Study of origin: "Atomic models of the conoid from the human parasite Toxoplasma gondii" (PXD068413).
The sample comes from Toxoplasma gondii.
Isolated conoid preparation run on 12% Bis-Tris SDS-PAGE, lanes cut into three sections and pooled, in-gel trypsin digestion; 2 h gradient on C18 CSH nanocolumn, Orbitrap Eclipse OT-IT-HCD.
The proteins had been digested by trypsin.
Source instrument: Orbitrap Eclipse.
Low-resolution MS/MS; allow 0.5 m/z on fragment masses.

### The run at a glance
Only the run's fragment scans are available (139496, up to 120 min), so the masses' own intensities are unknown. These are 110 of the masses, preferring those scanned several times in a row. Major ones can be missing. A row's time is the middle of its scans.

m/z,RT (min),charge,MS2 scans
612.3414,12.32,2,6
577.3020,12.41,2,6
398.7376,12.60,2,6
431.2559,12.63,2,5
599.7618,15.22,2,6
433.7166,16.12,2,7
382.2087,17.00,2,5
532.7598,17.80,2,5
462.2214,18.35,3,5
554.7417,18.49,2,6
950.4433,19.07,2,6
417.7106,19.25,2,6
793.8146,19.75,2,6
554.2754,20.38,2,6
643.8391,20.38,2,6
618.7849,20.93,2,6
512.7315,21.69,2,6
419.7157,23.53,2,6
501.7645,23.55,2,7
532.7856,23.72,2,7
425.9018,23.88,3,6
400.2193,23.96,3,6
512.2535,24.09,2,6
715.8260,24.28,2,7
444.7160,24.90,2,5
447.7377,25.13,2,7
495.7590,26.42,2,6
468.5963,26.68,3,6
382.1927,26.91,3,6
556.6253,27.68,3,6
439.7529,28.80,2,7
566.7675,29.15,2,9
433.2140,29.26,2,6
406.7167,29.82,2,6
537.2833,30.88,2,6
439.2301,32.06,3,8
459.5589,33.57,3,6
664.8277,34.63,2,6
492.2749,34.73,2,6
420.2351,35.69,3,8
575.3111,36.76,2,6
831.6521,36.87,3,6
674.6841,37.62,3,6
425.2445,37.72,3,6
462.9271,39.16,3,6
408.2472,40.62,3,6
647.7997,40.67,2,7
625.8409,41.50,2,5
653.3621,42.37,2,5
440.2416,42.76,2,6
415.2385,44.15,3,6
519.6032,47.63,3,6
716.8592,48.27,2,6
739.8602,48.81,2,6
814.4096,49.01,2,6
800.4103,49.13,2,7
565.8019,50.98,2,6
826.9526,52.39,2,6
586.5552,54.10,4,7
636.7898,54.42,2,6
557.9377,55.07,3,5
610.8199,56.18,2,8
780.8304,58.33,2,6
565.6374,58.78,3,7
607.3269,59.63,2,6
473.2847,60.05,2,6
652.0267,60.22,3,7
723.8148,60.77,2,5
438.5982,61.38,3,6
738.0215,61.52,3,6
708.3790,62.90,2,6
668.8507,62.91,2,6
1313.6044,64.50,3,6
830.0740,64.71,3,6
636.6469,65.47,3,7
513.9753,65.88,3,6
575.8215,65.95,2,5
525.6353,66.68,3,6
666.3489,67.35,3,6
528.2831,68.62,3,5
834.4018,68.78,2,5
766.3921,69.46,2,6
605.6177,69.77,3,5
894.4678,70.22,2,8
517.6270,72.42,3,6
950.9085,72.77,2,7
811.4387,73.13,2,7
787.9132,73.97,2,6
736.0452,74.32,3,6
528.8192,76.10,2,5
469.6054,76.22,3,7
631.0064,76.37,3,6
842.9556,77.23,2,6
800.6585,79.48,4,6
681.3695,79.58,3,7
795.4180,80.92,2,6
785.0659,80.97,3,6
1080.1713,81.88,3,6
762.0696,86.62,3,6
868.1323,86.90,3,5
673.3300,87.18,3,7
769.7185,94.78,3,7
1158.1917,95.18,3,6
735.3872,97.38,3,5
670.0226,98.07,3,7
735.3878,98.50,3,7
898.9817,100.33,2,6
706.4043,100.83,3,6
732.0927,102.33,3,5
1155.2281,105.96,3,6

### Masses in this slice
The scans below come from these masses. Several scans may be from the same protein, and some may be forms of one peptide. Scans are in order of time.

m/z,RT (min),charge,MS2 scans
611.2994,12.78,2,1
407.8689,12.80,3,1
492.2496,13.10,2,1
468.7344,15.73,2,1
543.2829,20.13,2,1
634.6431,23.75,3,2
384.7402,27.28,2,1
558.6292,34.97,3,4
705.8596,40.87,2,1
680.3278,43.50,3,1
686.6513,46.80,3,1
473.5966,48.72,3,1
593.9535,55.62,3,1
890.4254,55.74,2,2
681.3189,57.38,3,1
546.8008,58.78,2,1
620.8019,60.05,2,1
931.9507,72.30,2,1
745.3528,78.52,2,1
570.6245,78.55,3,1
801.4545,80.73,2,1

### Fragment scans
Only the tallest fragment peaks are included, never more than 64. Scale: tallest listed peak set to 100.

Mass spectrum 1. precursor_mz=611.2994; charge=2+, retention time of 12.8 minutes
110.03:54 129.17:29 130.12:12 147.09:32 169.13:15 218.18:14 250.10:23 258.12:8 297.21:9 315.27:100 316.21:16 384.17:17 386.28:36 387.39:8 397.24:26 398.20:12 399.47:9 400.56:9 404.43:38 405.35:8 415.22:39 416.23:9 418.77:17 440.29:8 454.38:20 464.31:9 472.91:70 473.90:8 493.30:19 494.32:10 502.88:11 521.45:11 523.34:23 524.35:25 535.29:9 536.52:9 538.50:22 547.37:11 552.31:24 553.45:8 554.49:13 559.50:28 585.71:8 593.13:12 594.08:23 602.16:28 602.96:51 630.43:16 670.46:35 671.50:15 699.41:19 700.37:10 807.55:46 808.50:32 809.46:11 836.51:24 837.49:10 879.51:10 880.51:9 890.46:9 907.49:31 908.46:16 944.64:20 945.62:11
Interpretation: NYHHFHAPAK [0.99]
Fragment matches: 147.09 (y1), 218.18 (y2), 315.27 (y3), 386.28 (y4), 523.34 (y5), 670.46 (y6), 807.55 (y7), 404.43 (y7++), 944.64 (y8), 472.91 (y8++), 554.49 (y9++), 415.22 (b3), 552.31 (b4), 699.41 (b5), 836.51 (b6), 907.49 (b7), 129.17 (y1-H2O), 297.21 (y3-H2O), 397.24 (b3-H2O), 535.29 (b4-NH3), 890.46 (b7-NH3), 250.10 (a2), 524.35 (a4), 879.51 (a7), 110.03 (imm(H)), 387.39 (y4 iso1), 416.23 (b3 iso1), 553.45 (b4 iso1), 671.50 (y6 iso1), 700.37 (b5 iso1), 837.49 (b6 iso1), 908.46 (b7 iso1), 945.62 (y8 iso1)

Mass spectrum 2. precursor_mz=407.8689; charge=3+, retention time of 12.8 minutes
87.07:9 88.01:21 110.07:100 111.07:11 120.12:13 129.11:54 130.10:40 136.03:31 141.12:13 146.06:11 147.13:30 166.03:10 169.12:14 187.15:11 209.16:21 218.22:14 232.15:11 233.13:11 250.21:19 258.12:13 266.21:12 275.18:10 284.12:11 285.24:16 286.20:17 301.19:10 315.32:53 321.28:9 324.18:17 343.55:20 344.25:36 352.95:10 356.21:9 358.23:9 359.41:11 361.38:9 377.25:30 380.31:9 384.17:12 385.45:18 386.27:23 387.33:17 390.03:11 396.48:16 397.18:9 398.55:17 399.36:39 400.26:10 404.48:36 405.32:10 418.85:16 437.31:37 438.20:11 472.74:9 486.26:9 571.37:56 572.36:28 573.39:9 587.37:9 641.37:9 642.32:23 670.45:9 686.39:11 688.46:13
Same neutral mass as scan 1, at another charge and at about the same time. Recurring here: scan 1's y1, y2, y3, y4, y6, y7++ and y8++.
Interpretation: NYHHFHAPAK [0.99]
Fragment matches: 147.13 (y1), 218.22 (y2), 315.32 (y3), 386.27 (y4), 670.45 (y6), 404.48 (y7++), 472.74 (y8++), 418.85 (b6++), 129.11 (y1-H2O), 397.18 (b3-H2O), 87.07 (a1), 250.21 (a2), 110.07 (imm(H)), 120.12 (imm(F)), 136.03 (imm(Y))

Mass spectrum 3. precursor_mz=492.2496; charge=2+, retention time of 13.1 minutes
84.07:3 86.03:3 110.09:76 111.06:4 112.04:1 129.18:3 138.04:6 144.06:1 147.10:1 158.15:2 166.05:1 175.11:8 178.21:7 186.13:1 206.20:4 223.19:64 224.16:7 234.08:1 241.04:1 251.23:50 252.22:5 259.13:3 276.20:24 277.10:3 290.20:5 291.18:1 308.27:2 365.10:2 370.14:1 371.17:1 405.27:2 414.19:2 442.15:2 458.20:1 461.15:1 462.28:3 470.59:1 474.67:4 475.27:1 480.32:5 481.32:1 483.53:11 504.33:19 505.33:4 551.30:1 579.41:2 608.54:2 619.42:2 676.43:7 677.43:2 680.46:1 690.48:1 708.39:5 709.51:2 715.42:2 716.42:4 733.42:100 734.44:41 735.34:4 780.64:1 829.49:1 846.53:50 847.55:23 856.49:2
Interpretation: HLGGDVETR [0.99]
Fragment matches: 175.11 (y1), 276.20 (y2), 504.33 (y4), 619.42 (y5), 676.43 (y6), 733.42 (y7), 846.53 (y8), 251.23 (b2), 480.32 (b5), 579.41 (b6), 708.39 (b7), 158.15 (y1-NH3), 259.13 (y2-NH3), 715.42 (y7-H2O), 716.42 (y7-NH3), 290.20 (b3-H2O), 462.28 (b5-H2O), 223.19 (a2), 483.53 (precursor-H2O++), 86.03 (imm(L/I)), 481.32 (b5 iso1), 505.33 (y4 iso1), 677.43 (y6 iso1), 709.51 (b7 iso1), 734.44 (y7 iso1), 847.55 (y8 iso1)

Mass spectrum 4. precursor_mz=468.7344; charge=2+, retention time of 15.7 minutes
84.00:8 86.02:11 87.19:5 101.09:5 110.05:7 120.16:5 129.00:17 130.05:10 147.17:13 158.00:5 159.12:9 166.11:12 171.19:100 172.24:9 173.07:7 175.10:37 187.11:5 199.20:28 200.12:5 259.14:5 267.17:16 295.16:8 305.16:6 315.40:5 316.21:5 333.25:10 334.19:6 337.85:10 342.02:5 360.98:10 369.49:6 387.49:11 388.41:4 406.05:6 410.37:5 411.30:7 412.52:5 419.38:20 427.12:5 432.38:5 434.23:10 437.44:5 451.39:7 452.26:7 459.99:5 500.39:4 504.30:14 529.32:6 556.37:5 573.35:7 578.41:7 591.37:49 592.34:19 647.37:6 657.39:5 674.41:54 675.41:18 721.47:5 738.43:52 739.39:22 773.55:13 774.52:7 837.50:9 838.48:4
Interpretation: VVM(+15.99)SGNWK [0.99]
Fragment matches: 147.17 (y1), 333.25 (y2), 504.30 (y4), 591.37 (y5), 738.43 (y6), 837.50 (y7), 419.38 (y7++), 199.20 (b2), 316.21 (y2-NH3), 573.35 (y5-H2O), 171.19 (a2), 159.12 (imm(W)), 592.34 (y5 iso1), 739.39 (y6 iso1), 838.48 (y7 iso1)

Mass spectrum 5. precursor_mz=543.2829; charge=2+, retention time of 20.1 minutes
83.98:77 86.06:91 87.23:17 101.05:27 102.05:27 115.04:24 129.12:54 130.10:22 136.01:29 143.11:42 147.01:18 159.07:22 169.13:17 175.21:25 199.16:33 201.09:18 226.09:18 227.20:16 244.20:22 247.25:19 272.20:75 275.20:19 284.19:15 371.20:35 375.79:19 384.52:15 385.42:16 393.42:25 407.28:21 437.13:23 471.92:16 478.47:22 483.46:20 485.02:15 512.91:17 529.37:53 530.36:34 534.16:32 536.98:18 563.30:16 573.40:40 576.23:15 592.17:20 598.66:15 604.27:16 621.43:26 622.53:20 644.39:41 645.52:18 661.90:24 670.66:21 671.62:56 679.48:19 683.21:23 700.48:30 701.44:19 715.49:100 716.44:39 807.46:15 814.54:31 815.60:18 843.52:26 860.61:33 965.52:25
Interpretation: AAEVADSAVPR [0.99]
Fragment matches: 175.21 (y1), 529.37 (y5), 644.39 (y6), 715.49 (y7), 814.54 (y8), 143.11 (b2), 244.20 (a3), 272.20 (y2 or b3), 371.20 (b4 or y3), 534.16 (precursor-H2O++), 645.52 (y6 iso1), 716.44 (y7 iso1), 815.60 (y8 iso1)

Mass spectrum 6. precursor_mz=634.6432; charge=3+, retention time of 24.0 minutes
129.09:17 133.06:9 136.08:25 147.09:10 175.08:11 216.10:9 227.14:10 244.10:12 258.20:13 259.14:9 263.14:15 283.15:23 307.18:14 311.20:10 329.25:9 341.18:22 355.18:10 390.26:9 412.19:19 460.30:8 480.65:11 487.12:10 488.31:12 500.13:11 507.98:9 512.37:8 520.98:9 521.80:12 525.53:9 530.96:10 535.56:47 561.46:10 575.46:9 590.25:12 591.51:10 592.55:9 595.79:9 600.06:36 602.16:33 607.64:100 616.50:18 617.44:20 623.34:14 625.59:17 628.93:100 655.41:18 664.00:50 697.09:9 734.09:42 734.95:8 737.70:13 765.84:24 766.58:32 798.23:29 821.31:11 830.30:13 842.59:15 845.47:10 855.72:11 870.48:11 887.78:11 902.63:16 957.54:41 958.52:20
Interpretation: QDQGM(+15.99)QEARPQEVLTR [0.99]
Fragment matches: 175.08 (y1), 488.31 (y4), 617.44 (y5), 842.59 (y7), 500.13 (y8++), 535.56 (y9++), 600.06 (y10++), 664.00 (y11++), 737.70 (y12++), 765.84 (y13++), 830.30 (y14++), 887.78 (y15++), 244.10 (b2), 530.96 (b9++), 258.20 (y2-H2O), 412.19 (b4-NH3), 216.10 (a2), 628.93 (precursor-H2O+++)

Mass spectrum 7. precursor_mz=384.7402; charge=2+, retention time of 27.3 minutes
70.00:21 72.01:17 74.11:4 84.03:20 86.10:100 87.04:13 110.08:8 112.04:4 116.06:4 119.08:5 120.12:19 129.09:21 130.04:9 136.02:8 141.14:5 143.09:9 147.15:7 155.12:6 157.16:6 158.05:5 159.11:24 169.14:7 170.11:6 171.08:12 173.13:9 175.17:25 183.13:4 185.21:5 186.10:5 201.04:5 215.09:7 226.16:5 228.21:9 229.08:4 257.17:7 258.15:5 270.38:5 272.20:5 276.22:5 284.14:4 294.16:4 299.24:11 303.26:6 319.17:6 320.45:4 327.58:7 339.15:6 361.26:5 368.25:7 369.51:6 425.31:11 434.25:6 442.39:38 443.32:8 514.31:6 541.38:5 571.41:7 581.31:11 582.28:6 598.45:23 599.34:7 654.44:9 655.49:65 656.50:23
Interpretation: LGGVGPIR [0.80]
Fragment matches: 175.17 (y1), 442.39 (y4), 541.38 (y5), 598.45 (y6), 655.49 (y7), 171.08 (b2), 228.21 (b3), 157.16 (y1-H2O), 425.31 (y4-NH3), 143.09 (a2), 299.24 (a4), 70.00 (imm(P)), 72.01 (imm(V)), 443.32 (y4 iso1), 599.34 (y6 iso1), 656.50 (y7 iso1)

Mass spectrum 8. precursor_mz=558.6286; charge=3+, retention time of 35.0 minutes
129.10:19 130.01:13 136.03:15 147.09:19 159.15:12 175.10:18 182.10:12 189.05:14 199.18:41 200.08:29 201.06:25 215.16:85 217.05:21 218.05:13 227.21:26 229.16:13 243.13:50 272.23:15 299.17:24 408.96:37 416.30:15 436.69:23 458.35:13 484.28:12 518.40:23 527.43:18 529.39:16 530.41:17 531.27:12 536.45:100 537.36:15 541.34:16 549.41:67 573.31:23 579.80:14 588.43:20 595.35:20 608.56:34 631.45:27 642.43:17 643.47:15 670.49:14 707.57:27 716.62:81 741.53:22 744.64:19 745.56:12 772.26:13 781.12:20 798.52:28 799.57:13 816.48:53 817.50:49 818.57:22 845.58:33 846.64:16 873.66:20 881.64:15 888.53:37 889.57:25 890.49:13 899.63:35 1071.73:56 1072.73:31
Interpretation: unidentified

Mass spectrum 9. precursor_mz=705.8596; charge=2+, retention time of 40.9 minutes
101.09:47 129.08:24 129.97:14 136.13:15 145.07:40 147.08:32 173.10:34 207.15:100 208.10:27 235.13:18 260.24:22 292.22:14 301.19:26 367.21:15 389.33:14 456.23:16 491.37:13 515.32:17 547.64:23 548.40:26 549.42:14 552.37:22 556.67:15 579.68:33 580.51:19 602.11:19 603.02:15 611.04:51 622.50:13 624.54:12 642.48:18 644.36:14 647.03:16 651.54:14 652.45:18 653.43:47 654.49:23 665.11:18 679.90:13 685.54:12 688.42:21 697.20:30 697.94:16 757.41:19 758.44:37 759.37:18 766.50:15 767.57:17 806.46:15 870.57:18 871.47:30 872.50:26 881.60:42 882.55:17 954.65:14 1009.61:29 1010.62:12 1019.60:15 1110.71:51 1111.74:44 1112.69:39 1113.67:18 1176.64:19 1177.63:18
Interpretation: TAQTQDLTYEIK [0.99]
Fragment matches: 147.08 (y1), 260.24 (y2), 389.33 (y3), 552.37 (y4), 653.43 (y5), 766.50 (y6), 881.60 (y7), 1009.61 (y8), 1110.71 (y9), 173.10 (b2), 301.19 (b3), 758.44 (b7), 129.08 (y1-H2O), 611.04 (y10-H2O++), 145.07 (a2), 697.20 (precursor-H2O++), 136.13 (imm(Y)), 654.49 (y5 iso1), 759.37 (b7 iso1), 882.55 (y7 iso1), 1010.62 (y8 iso1), 1111.74 (y9 iso1)

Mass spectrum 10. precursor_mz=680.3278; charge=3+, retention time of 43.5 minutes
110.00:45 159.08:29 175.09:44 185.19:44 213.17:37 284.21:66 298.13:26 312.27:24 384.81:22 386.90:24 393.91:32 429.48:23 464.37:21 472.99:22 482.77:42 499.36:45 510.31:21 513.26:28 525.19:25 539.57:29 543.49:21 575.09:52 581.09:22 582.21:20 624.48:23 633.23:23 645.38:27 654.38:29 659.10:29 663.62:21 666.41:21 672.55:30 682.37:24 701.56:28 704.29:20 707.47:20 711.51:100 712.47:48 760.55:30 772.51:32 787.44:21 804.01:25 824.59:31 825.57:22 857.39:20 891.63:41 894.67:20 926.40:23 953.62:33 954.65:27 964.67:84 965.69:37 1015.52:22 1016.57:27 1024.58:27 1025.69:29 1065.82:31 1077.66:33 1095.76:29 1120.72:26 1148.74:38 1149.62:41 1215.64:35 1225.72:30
Interpretation: HADNSFNASAAEIGTQLHR [0.99]
Fragment matches: 175.09 (y1), 312.27 (y2), 711.51 (y6), 824.59 (y7), 953.62 (y8), 1024.58 (y9), 513.26 (y9++), 1095.76 (y10), 525.19 (b5), 393.91 (b7++), 857.39 (b8), 429.48 (b8++), 472.99 (b9++), 1015.52 (b10), 1215.64 (b12), 539.57 (y10-H2O++), 499.36 (b10-H2O++), 654.38 (y5 or b6-H2O), 712.47 (y6 iso1)

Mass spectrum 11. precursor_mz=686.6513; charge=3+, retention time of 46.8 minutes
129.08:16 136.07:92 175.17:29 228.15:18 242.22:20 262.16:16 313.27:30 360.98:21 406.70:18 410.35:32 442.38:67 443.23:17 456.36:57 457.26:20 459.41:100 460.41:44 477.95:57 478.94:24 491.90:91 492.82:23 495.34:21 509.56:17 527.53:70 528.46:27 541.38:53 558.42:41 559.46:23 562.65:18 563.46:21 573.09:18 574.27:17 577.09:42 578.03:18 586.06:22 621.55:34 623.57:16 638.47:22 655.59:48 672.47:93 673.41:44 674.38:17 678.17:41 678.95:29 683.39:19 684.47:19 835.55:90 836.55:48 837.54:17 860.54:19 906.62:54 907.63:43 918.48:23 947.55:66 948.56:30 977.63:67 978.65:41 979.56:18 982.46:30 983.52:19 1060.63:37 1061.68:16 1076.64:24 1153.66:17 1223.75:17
Interpretation: YGC(+57.02)M(+15.99)HM(+15.99)VAVAAYNVGNIR [0.99]
Fragment matches: 175.17 (y1), 459.41 (y4), 558.42 (y5), 672.47 (y6), 835.55 (y7), 906.62 (y8), 977.63 (y9), 1076.64 (y10), 406.70 (b6++), 456.36 (b7++), 982.46 (b8), 491.90 (b8++), 541.38 (b9++), 577.09 (b10++), 136.07 (imm(Y)), 673.41 (y6 iso1), 836.55 (y7 iso1), 978.65 (y9 iso1), 983.52 (b8 iso1)

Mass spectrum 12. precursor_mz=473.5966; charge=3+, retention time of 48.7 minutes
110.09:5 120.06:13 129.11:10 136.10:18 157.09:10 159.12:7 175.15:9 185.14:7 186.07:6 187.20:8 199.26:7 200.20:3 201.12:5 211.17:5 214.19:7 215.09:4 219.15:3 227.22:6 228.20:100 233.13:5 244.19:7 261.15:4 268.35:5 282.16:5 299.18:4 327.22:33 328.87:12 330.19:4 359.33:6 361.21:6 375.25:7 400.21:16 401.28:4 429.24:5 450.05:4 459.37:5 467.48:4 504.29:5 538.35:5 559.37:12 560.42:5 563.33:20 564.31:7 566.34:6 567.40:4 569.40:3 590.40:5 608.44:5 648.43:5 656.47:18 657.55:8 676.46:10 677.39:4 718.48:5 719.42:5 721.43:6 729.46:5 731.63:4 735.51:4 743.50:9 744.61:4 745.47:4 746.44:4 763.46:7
Interpretation: RQDYISPSLLAR [0.99]
Fragment matches: 175.15 (y1), 359.33 (y3), 559.37 (y5), 656.47 (y6), 328.87 (y6++), 743.50 (y7), 400.21 (b3), 563.33 (b4), 676.46 (b5), 763.46 (b6), 157.09 (y1-H2O), 228.20 (y2-H2O), 745.47 (b6-H2O), 129.11 (a1), 136.10 (imm(Y)), 401.28 (b3 iso1), 560.42 (y5 iso1), 564.31 (b4 iso1), 657.55 (y6 iso1), 677.39 (b5 iso1), 744.61 (y7 iso1)

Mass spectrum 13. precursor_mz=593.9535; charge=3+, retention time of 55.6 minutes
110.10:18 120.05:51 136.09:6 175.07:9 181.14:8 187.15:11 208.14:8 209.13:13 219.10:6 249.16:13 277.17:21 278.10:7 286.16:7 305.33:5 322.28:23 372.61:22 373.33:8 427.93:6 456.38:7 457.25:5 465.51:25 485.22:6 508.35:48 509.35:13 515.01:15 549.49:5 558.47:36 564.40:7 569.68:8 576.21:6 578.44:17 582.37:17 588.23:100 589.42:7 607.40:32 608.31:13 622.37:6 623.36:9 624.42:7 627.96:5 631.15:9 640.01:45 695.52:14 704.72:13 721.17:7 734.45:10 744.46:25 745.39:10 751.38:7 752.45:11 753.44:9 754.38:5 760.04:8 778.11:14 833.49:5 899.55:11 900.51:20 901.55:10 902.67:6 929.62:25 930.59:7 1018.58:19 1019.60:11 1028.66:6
Interpretation: QPFEYSVGQHVGEFR [0.99]
Fragment matches: 175.07 (y1), 322.28 (y2), 508.35 (y4), 607.40 (y5), 744.46 (y6), 929.62 (y8), 465.51 (y8++), 1028.66 (y9), 515.01 (y9++), 558.47 (y10++), 640.01 (y11++), 704.72 (y12++), 778.11 (y13++), 373.33 (b3), 187.15 (b3++), 752.45 (b6), 305.33 (y2-NH3), 427.93 (y7-H2O++), 456.38 (y8-H2O++), 549.49 (y10-H2O++), 695.52 (y12-H2O++), 208.14 (b2-H2O), 209.13 (b2-NH3), 485.22 (b4-NH3), 734.45 (b6-H2O), 833.49 (b7-H2O), 1018.58 (b9-H2O), 578.44 (b10-H2O++), 627.96 (b11-H2O++), 372.61 (y10+++ or y6++), 588.23 (precursor-H2O+++), 110.10 (imm(H)), 120.05 (imm(F)), 136.09 (imm(Y)), 509.35 (y4 iso1), 608.31 (y5 iso1), 745.39 (y6 iso1), 930.59 (y8 iso1), 1019.60 (b9-H2O iso1)

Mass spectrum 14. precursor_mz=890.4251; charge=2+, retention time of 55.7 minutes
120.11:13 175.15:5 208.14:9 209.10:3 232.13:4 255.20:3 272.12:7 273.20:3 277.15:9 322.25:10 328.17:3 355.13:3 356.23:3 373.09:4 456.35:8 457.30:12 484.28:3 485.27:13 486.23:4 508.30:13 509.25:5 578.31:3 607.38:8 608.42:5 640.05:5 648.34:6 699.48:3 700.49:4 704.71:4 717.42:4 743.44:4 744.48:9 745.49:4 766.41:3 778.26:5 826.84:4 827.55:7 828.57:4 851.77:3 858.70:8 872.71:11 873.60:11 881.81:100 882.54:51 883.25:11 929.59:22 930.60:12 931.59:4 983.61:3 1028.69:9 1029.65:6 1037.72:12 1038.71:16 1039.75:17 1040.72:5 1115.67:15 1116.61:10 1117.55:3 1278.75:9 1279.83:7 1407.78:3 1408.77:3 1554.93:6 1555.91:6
The same neutral mass as scan 13, at another charge and at about the same time. Recurring here: scan 13's y1, y2, y4, y5, y6, y8, y9 and y11++.
Interpretation: QPFEYSVGQHVGEFR [0.99]
Fragment matches: 175.15 (y1), 322.25 (y2), 508.30 (y4), 607.38 (y5), 744.48 (y6), 872.71 (y7), 929.59 (y8), 1028.69 (y9), 1115.67 (y10), 1278.75 (y11), 640.05 (y11++), 1407.78 (y12), 1554.93 (y13), 456.35 (y8-H2O++), 208.14 (b2-H2O), 355.13 (b3-H2O), 484.28 (b4-H2O), 485.27 (b4-NH3), 648.34 (b5-NH3), 881.81 (precursor-H2O++), 120.11 (imm(F)), 486.23 (b4-NH3 iso1), 509.25 (y4 iso1), 745.49 (y6 iso1), 930.60 (y8 iso1), 1029.65 (y9 iso1), 1116.61 (y10 iso1), 1279.83 (y11 iso1), 1408.77 (y12 iso1), 1555.91 (y13 iso1)

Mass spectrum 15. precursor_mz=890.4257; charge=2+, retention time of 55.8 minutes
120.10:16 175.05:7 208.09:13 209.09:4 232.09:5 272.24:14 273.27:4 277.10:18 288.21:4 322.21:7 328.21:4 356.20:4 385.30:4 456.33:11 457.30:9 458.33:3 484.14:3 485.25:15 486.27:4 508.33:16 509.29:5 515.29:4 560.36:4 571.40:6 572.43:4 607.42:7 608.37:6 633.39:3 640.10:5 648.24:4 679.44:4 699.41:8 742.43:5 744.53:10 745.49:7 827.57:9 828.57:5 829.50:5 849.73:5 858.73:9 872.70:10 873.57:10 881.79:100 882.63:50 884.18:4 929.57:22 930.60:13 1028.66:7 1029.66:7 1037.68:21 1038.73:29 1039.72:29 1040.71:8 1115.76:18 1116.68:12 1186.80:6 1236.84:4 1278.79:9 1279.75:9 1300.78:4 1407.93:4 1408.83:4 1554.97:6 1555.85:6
Same precursor as scan 14 and at about the same time. Recurring here: that scan's y7, y8, y9, y10, y11, y11++, y12 and y13.
Interpretation: QPFEYSVGQHVGEFR [0.99]
Fragment matches: 322.21 (y2), 508.33 (y4), 607.42 (y5), 744.53 (y6), 872.70 (y7), 929.57 (y8), 1028.66 (y9), 1115.76 (y10), 1278.79 (y11), 640.10 (y11++), 1407.93 (y12), 1554.97 (y13), 456.33 (y8-H2O++), 356.20 (b3-NH3), 485.25 (b4-NH3), 881.79 (precursor-H2O++), 120.10 (imm(F)), 486.27 (b4-NH3 iso1), 509.29 (y4 iso1), 930.60 (y8 iso1), 1116.68 (y10 iso1), 1279.75 (y11 iso1), 1408.83 (y12 iso1), 1555.85 (y13 iso1)

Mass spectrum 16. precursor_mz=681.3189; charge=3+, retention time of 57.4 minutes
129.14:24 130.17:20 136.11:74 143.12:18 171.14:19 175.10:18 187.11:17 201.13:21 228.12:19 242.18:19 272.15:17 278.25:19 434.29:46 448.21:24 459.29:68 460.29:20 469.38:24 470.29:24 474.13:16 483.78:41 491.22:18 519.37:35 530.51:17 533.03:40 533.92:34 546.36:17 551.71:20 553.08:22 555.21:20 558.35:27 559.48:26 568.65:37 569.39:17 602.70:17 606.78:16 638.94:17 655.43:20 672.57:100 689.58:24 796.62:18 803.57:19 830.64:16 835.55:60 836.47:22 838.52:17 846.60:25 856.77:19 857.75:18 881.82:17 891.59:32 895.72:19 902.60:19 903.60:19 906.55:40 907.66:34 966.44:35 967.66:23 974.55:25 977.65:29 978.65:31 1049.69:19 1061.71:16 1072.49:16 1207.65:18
Relative to scan 11, this peptide measures about 16.00 Da lighter. The peaks in common include that scan's y1, y4, y5, y6, y7, y8 and y9. Shifted by that mass, divided by the ion's charge: scan 11's b7++ to 448.21, b8 to 966.44, b8++ to 483.78, b9++ to 533.03, b10++ to 568.65.
Interpretation: YGC(+57.02)M(+15.99)HMVAVAAYNVGNIR [0.50]; else YGC(+57.02)MHM(+15.99)VAVAAYNVGNIR [0.45]
Too few site-determining ions to place the modification firmly.
Fragment matches for the leading candidate: 175.10 (y1), 459.29 (y4), 558.35 (y5), 672.57 (y6), 835.55 (y7), 906.55 (y8), 977.65 (y9), 689.58 (y13++), 448.21 (b7++), 966.44 (b8), 483.78 (b8++), 533.03 (b9++), 568.65 (b10++), 1207.65 (b11), 655.43 (y6-NH3), 136.11 (imm(Y)), 460.29 (y4 iso1), 836.47 (y7 iso1)

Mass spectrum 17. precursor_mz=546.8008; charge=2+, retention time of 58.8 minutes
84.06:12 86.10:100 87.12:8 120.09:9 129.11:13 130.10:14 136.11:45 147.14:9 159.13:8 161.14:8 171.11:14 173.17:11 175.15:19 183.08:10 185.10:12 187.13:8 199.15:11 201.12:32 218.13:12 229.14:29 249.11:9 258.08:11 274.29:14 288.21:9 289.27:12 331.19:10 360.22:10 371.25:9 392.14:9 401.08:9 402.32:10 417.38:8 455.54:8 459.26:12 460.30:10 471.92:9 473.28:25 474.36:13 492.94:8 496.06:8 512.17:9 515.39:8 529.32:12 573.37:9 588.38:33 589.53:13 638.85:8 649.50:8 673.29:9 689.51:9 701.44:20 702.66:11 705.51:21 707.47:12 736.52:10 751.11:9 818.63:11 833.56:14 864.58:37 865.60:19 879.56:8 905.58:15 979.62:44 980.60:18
Interpretation: IDYLEQIAK [0.99]
Fragment matches: 147.14 (y1), 218.13 (y2), 331.19 (y3), 459.26 (y4), 588.38 (y5), 701.44 (y6), 864.58 (y7), 979.62 (y8), 229.14 (b2), 392.14 (b3), 129.11 (y1-H2O), 130.10 (y1-NH3), 201.12 (a2), 136.11 (imm(Y)), 589.53 (y5 iso1), 865.60 (y7 iso1), 980.60 (y8 iso1)

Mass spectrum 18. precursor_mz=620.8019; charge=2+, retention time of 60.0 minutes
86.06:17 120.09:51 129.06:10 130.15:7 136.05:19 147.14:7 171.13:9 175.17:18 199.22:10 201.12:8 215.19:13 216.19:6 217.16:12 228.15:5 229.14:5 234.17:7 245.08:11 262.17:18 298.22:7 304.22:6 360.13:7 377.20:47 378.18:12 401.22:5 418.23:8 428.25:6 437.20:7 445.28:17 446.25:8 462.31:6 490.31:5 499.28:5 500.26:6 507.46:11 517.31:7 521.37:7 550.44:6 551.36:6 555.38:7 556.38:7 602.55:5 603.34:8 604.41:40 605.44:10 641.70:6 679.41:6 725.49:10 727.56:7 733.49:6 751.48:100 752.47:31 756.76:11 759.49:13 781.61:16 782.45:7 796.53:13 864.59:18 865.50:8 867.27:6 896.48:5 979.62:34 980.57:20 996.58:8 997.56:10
Interpretation: FNDIFSVNER [0.99]
Fragment matches: 175.17 (y1), 304.22 (y2), 418.23 (y3), 517.31 (y4), 604.41 (y5), 751.48 (y6), 864.59 (y7), 979.62 (y8), 262.17 (b2), 377.20 (b3), 490.31 (b4), 401.22 (y3-NH3), 499.28 (y4-H2O), 500.26 (y4-NH3), 733.49 (y6-H2O), 245.08 (b2-NH3), 360.13 (b3-NH3), 234.17 (a2), 462.31 (a4), 86.06 (imm(L/I)), 378.18 (b3 iso1), 605.44 (y5 iso1), 752.47 (y6 iso1), 865.50 (y7 iso1), 980.57 (y8 iso1)

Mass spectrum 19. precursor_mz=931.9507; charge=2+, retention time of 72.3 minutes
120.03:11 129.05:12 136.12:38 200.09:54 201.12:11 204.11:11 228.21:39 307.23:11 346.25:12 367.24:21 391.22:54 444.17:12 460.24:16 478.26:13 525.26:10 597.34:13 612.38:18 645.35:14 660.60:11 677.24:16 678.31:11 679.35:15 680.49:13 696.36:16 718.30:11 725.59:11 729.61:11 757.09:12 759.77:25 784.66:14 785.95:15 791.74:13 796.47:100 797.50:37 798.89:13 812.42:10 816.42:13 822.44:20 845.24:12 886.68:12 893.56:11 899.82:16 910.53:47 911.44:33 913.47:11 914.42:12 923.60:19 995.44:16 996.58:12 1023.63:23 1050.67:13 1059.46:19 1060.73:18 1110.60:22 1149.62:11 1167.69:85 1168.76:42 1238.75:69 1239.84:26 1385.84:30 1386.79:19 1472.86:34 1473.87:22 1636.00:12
Interpretation: NLYSFAGSLNPSSSAYGK [0.99]
Fragment matches: 204.11 (y2), 367.24 (y3), 525.26 (y5), 612.38 (y6), 796.47 (y8), 910.53 (y9), 1023.63 (y10), 1110.60 (y11), 1167.69 (y12), 1238.75 (y13), 1385.84 (y14), 1472.86 (y15), 1636.00 (y16), 228.21 (b2), 391.22 (b3), 478.26 (b4), 696.36 (b6), 893.56 (y9-NH3), 1149.62 (y12-H2O), 460.24 (b4-H2O), 679.35 (b6-NH3), 822.44 (b8-H2O), 1050.67 (b10-NH3), 200.09 (a2), 597.34 (a5), 812.42 (a8), 120.03 (imm(F)), 136.12 (imm(Y)), 797.50 (y8 iso1), 911.44 (y9 iso1), 1168.76 (y12 iso1), 1239.84 (y13 iso1), 1386.79 (y14 iso1), 1473.87 (y15 iso1)

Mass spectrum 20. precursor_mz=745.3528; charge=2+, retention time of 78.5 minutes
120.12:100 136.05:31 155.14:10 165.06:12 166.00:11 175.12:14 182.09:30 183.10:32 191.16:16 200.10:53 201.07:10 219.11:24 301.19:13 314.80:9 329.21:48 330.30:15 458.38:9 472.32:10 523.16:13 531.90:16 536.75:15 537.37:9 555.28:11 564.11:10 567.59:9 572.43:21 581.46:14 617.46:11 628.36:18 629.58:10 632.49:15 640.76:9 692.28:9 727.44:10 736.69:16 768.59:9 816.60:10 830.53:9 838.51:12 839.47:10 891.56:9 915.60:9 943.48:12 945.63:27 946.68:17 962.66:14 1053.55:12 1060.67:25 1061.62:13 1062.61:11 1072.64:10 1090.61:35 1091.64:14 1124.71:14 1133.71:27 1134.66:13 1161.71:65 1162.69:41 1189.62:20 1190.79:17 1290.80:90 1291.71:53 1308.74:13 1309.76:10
Interpretation: AQTEDERLFAFY [0.99]
Fragment matches: 329.21 (y2), 816.60 (y6), 945.63 (y7), 1060.67 (y8), 1189.62 (y9), 1290.80 (y10), 200.10 (b2), 301.19 (b3), 830.53 (b7), 943.48 (b8), 1090.61 (b9), 1161.71 (b10), 1308.74 (b11), 183.10 (b2-NH3), 1072.64 (b9-H2O), 182.09 (y1 or b2-H2O), 736.69 (precursor-H2O++), 120.12 (imm(F)), 136.05 (imm(Y)), 946.68 (y7 iso1), 1061.62 (y8 iso1), 1091.64 (b9 iso1), 1162.69 (b10 iso1), 1190.79 (y9 iso1), 1291.71 (y10 iso1), 1309.76 (b11 iso1)

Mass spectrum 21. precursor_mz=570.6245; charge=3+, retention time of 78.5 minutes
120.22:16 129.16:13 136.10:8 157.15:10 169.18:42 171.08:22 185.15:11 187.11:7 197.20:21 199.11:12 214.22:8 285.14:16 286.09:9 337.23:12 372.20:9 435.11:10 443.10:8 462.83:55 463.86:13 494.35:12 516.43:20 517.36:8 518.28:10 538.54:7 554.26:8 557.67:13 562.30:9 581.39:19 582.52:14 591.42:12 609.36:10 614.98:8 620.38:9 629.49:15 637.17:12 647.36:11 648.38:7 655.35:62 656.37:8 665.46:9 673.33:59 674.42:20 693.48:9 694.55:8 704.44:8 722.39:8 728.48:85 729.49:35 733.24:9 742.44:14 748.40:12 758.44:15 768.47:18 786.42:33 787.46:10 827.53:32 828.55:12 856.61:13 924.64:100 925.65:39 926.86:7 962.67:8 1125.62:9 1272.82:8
Interpretation: HM(+15.99)TGETLPVFSSFLK [0.99]
Fragment matches: 494.35 (y4), 581.39 (y5), 728.48 (y6), 827.53 (y7), 924.64 (y8), 462.83 (y8++), 285.14 (b2), 443.10 (b4), 673.33 (b6), 337.23 (b6++), 786.42 (b7), 129.16 (y1-H2O), 704.44 (y13-H2O++), 554.26 (b5-H2O), 655.35 (b6-H2O), 120.22 (imm(F)), 656.37 (b6-H2O iso1), 674.42 (b6 iso1), 729.49 (y6 iso1), 787.46 (b7 iso1), 828.55 (y7 iso1), 925.65 (y8 iso1)

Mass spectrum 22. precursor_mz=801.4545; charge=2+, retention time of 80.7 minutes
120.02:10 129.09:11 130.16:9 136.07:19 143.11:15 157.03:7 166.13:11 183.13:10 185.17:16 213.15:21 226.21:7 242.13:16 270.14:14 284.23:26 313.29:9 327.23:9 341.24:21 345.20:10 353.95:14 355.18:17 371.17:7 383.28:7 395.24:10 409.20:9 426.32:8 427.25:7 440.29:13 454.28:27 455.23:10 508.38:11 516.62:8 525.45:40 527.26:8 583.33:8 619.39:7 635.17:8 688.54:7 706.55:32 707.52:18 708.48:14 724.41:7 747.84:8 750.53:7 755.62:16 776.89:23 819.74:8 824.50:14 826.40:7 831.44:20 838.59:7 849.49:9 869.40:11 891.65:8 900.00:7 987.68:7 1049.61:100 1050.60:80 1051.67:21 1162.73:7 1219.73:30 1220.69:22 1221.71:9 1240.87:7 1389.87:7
Interpretation: VLAVGLPQSAASVFSR [0.99]
Fragment matches: 409.20 (y3), 508.38 (y4), 824.50 (y8), 1049.61 (y10), 1162.73 (y11), 1219.73 (y12), 1389.87 (y14), 213.15 (b2), 284.23 (b3), 383.28 (b4), 440.29 (b5), 157.03 (y1-H2O), 185.17 (a2), 750.53 (a8), 525.45 (y10++ or a6), 120.02 (imm(F)), 1050.60 (y10 iso1), 1220.69 (y12 iso1)

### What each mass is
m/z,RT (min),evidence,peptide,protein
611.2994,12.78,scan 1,NYHHFHAPAK,"Phosphatidylserine decarboxylase proenzyme, mitochondrial (S8F0R8)"
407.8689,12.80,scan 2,NYHHFHAPAK,"Phosphatidylserine decarboxylase proenzyme, mitochondrial (S8F0R8)"
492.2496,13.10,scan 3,HLGGDVETR,"Phosphatidylserine decarboxylase proenzyme, mitochondrial (S8F0R8)"
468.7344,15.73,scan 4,VVM(+15.99)SGNWK,"Phosphatidylserine decarboxylase proenzyme, mitochondrial (S8F0R8)"
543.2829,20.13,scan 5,AAEVADSAVPR,Uncharacterized protein (S8EYA3)
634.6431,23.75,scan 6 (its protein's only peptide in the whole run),QDQGM(+15.99)QEARPQEVLTR,ROP6 (rests on one peptide)
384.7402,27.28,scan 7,LGGVGPIR (uncertain),"Phosphatidylserine decarboxylase proenzyme, mitochondrial (S8F0R8), if the peptide is right"
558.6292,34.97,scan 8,unknown,-
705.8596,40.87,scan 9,TAQTQDLTYEIK,"Syntaxin 5, putative (A0A125YTW0)"
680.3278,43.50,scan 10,HADNSFNASAAEIGTQLHR,"Syntaxin 5, putative (A0A125YTW0)"
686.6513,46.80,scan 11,YGC(+57.02)M(+15.99)HM(+15.99)VAVAAYNVGNIR,"Phosphatidylserine decarboxylase proenzyme, mitochondrial (S8F0R8)"
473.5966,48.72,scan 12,RQDYISPSLLAR,Uncharacterized protein (S8EYA3)
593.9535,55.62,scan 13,QPFEYSVGQHVGEFR,"Phosphatidylserine decarboxylase proenzyme, mitochondrial (S8F0R8)"
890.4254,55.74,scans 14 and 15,QPFEYSVGQHVGEFR,"Phosphatidylserine decarboxylase proenzyme, mitochondrial (S8F0R8)"
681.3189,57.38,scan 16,YGC(+57.02)M(+15.99)HMVAVAAYNVGNIR (site uncertain),"Phosphatidylserine decarboxylase proenzyme, mitochondrial (S8F0R8)"
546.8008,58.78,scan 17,IDYLEQIAK,"Syntaxin 5, putative (A0A125YTW0)"
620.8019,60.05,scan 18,FNDIFSVNER,"Phosphatidylserine decarboxylase proenzyme, mitochondrial (S8F0R8)"
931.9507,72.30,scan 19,NLYSFAGSLNPSSSAYGK,"Syntaxin 5, putative (A0A125YTW0)"
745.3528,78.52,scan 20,AQTEDERLFAFY,"Phosphatidylserine decarboxylase proenzyme, mitochondrial (S8F0R8)"
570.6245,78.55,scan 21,HM(+15.99)TGETLPVFSSFLK,"Phosphatidylserine decarboxylase proenzyme, mitochondrial (S8F0R8)"
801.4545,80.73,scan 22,VLAVGLPQSAASVFSR,Uncharacterized protein (S8EYA3)

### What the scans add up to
- Scans 1, 2, 3, 4, 11, 13, 14, 15, 16, 18, 20 and 21: 8 peptides of Phosphatidylserine decarboxylase proenzyme, mitochondrial (TGME49_225550, S8F0R8). These scans cover residues 263-272, 280-294, 296-331, 349-357, 362-376 and 416-427 of its 427 residues. Scan 7 may belong here too.
- Scans 5, 12 and 22: 3 peptides of Uncharacterized protein (TGME49_270220, S8EYA3). These scans cover residues 63-74, 315-325 and 897-912 of its 1296 residues.
- Scans 9, 10, 17 and 19: 4 peptides of Syntaxin 5, putative (TGME49_226600, A0A125YTW0). These scans cover residues 34-52, 74-85, 95-103 and 152-169 of its 283 residues.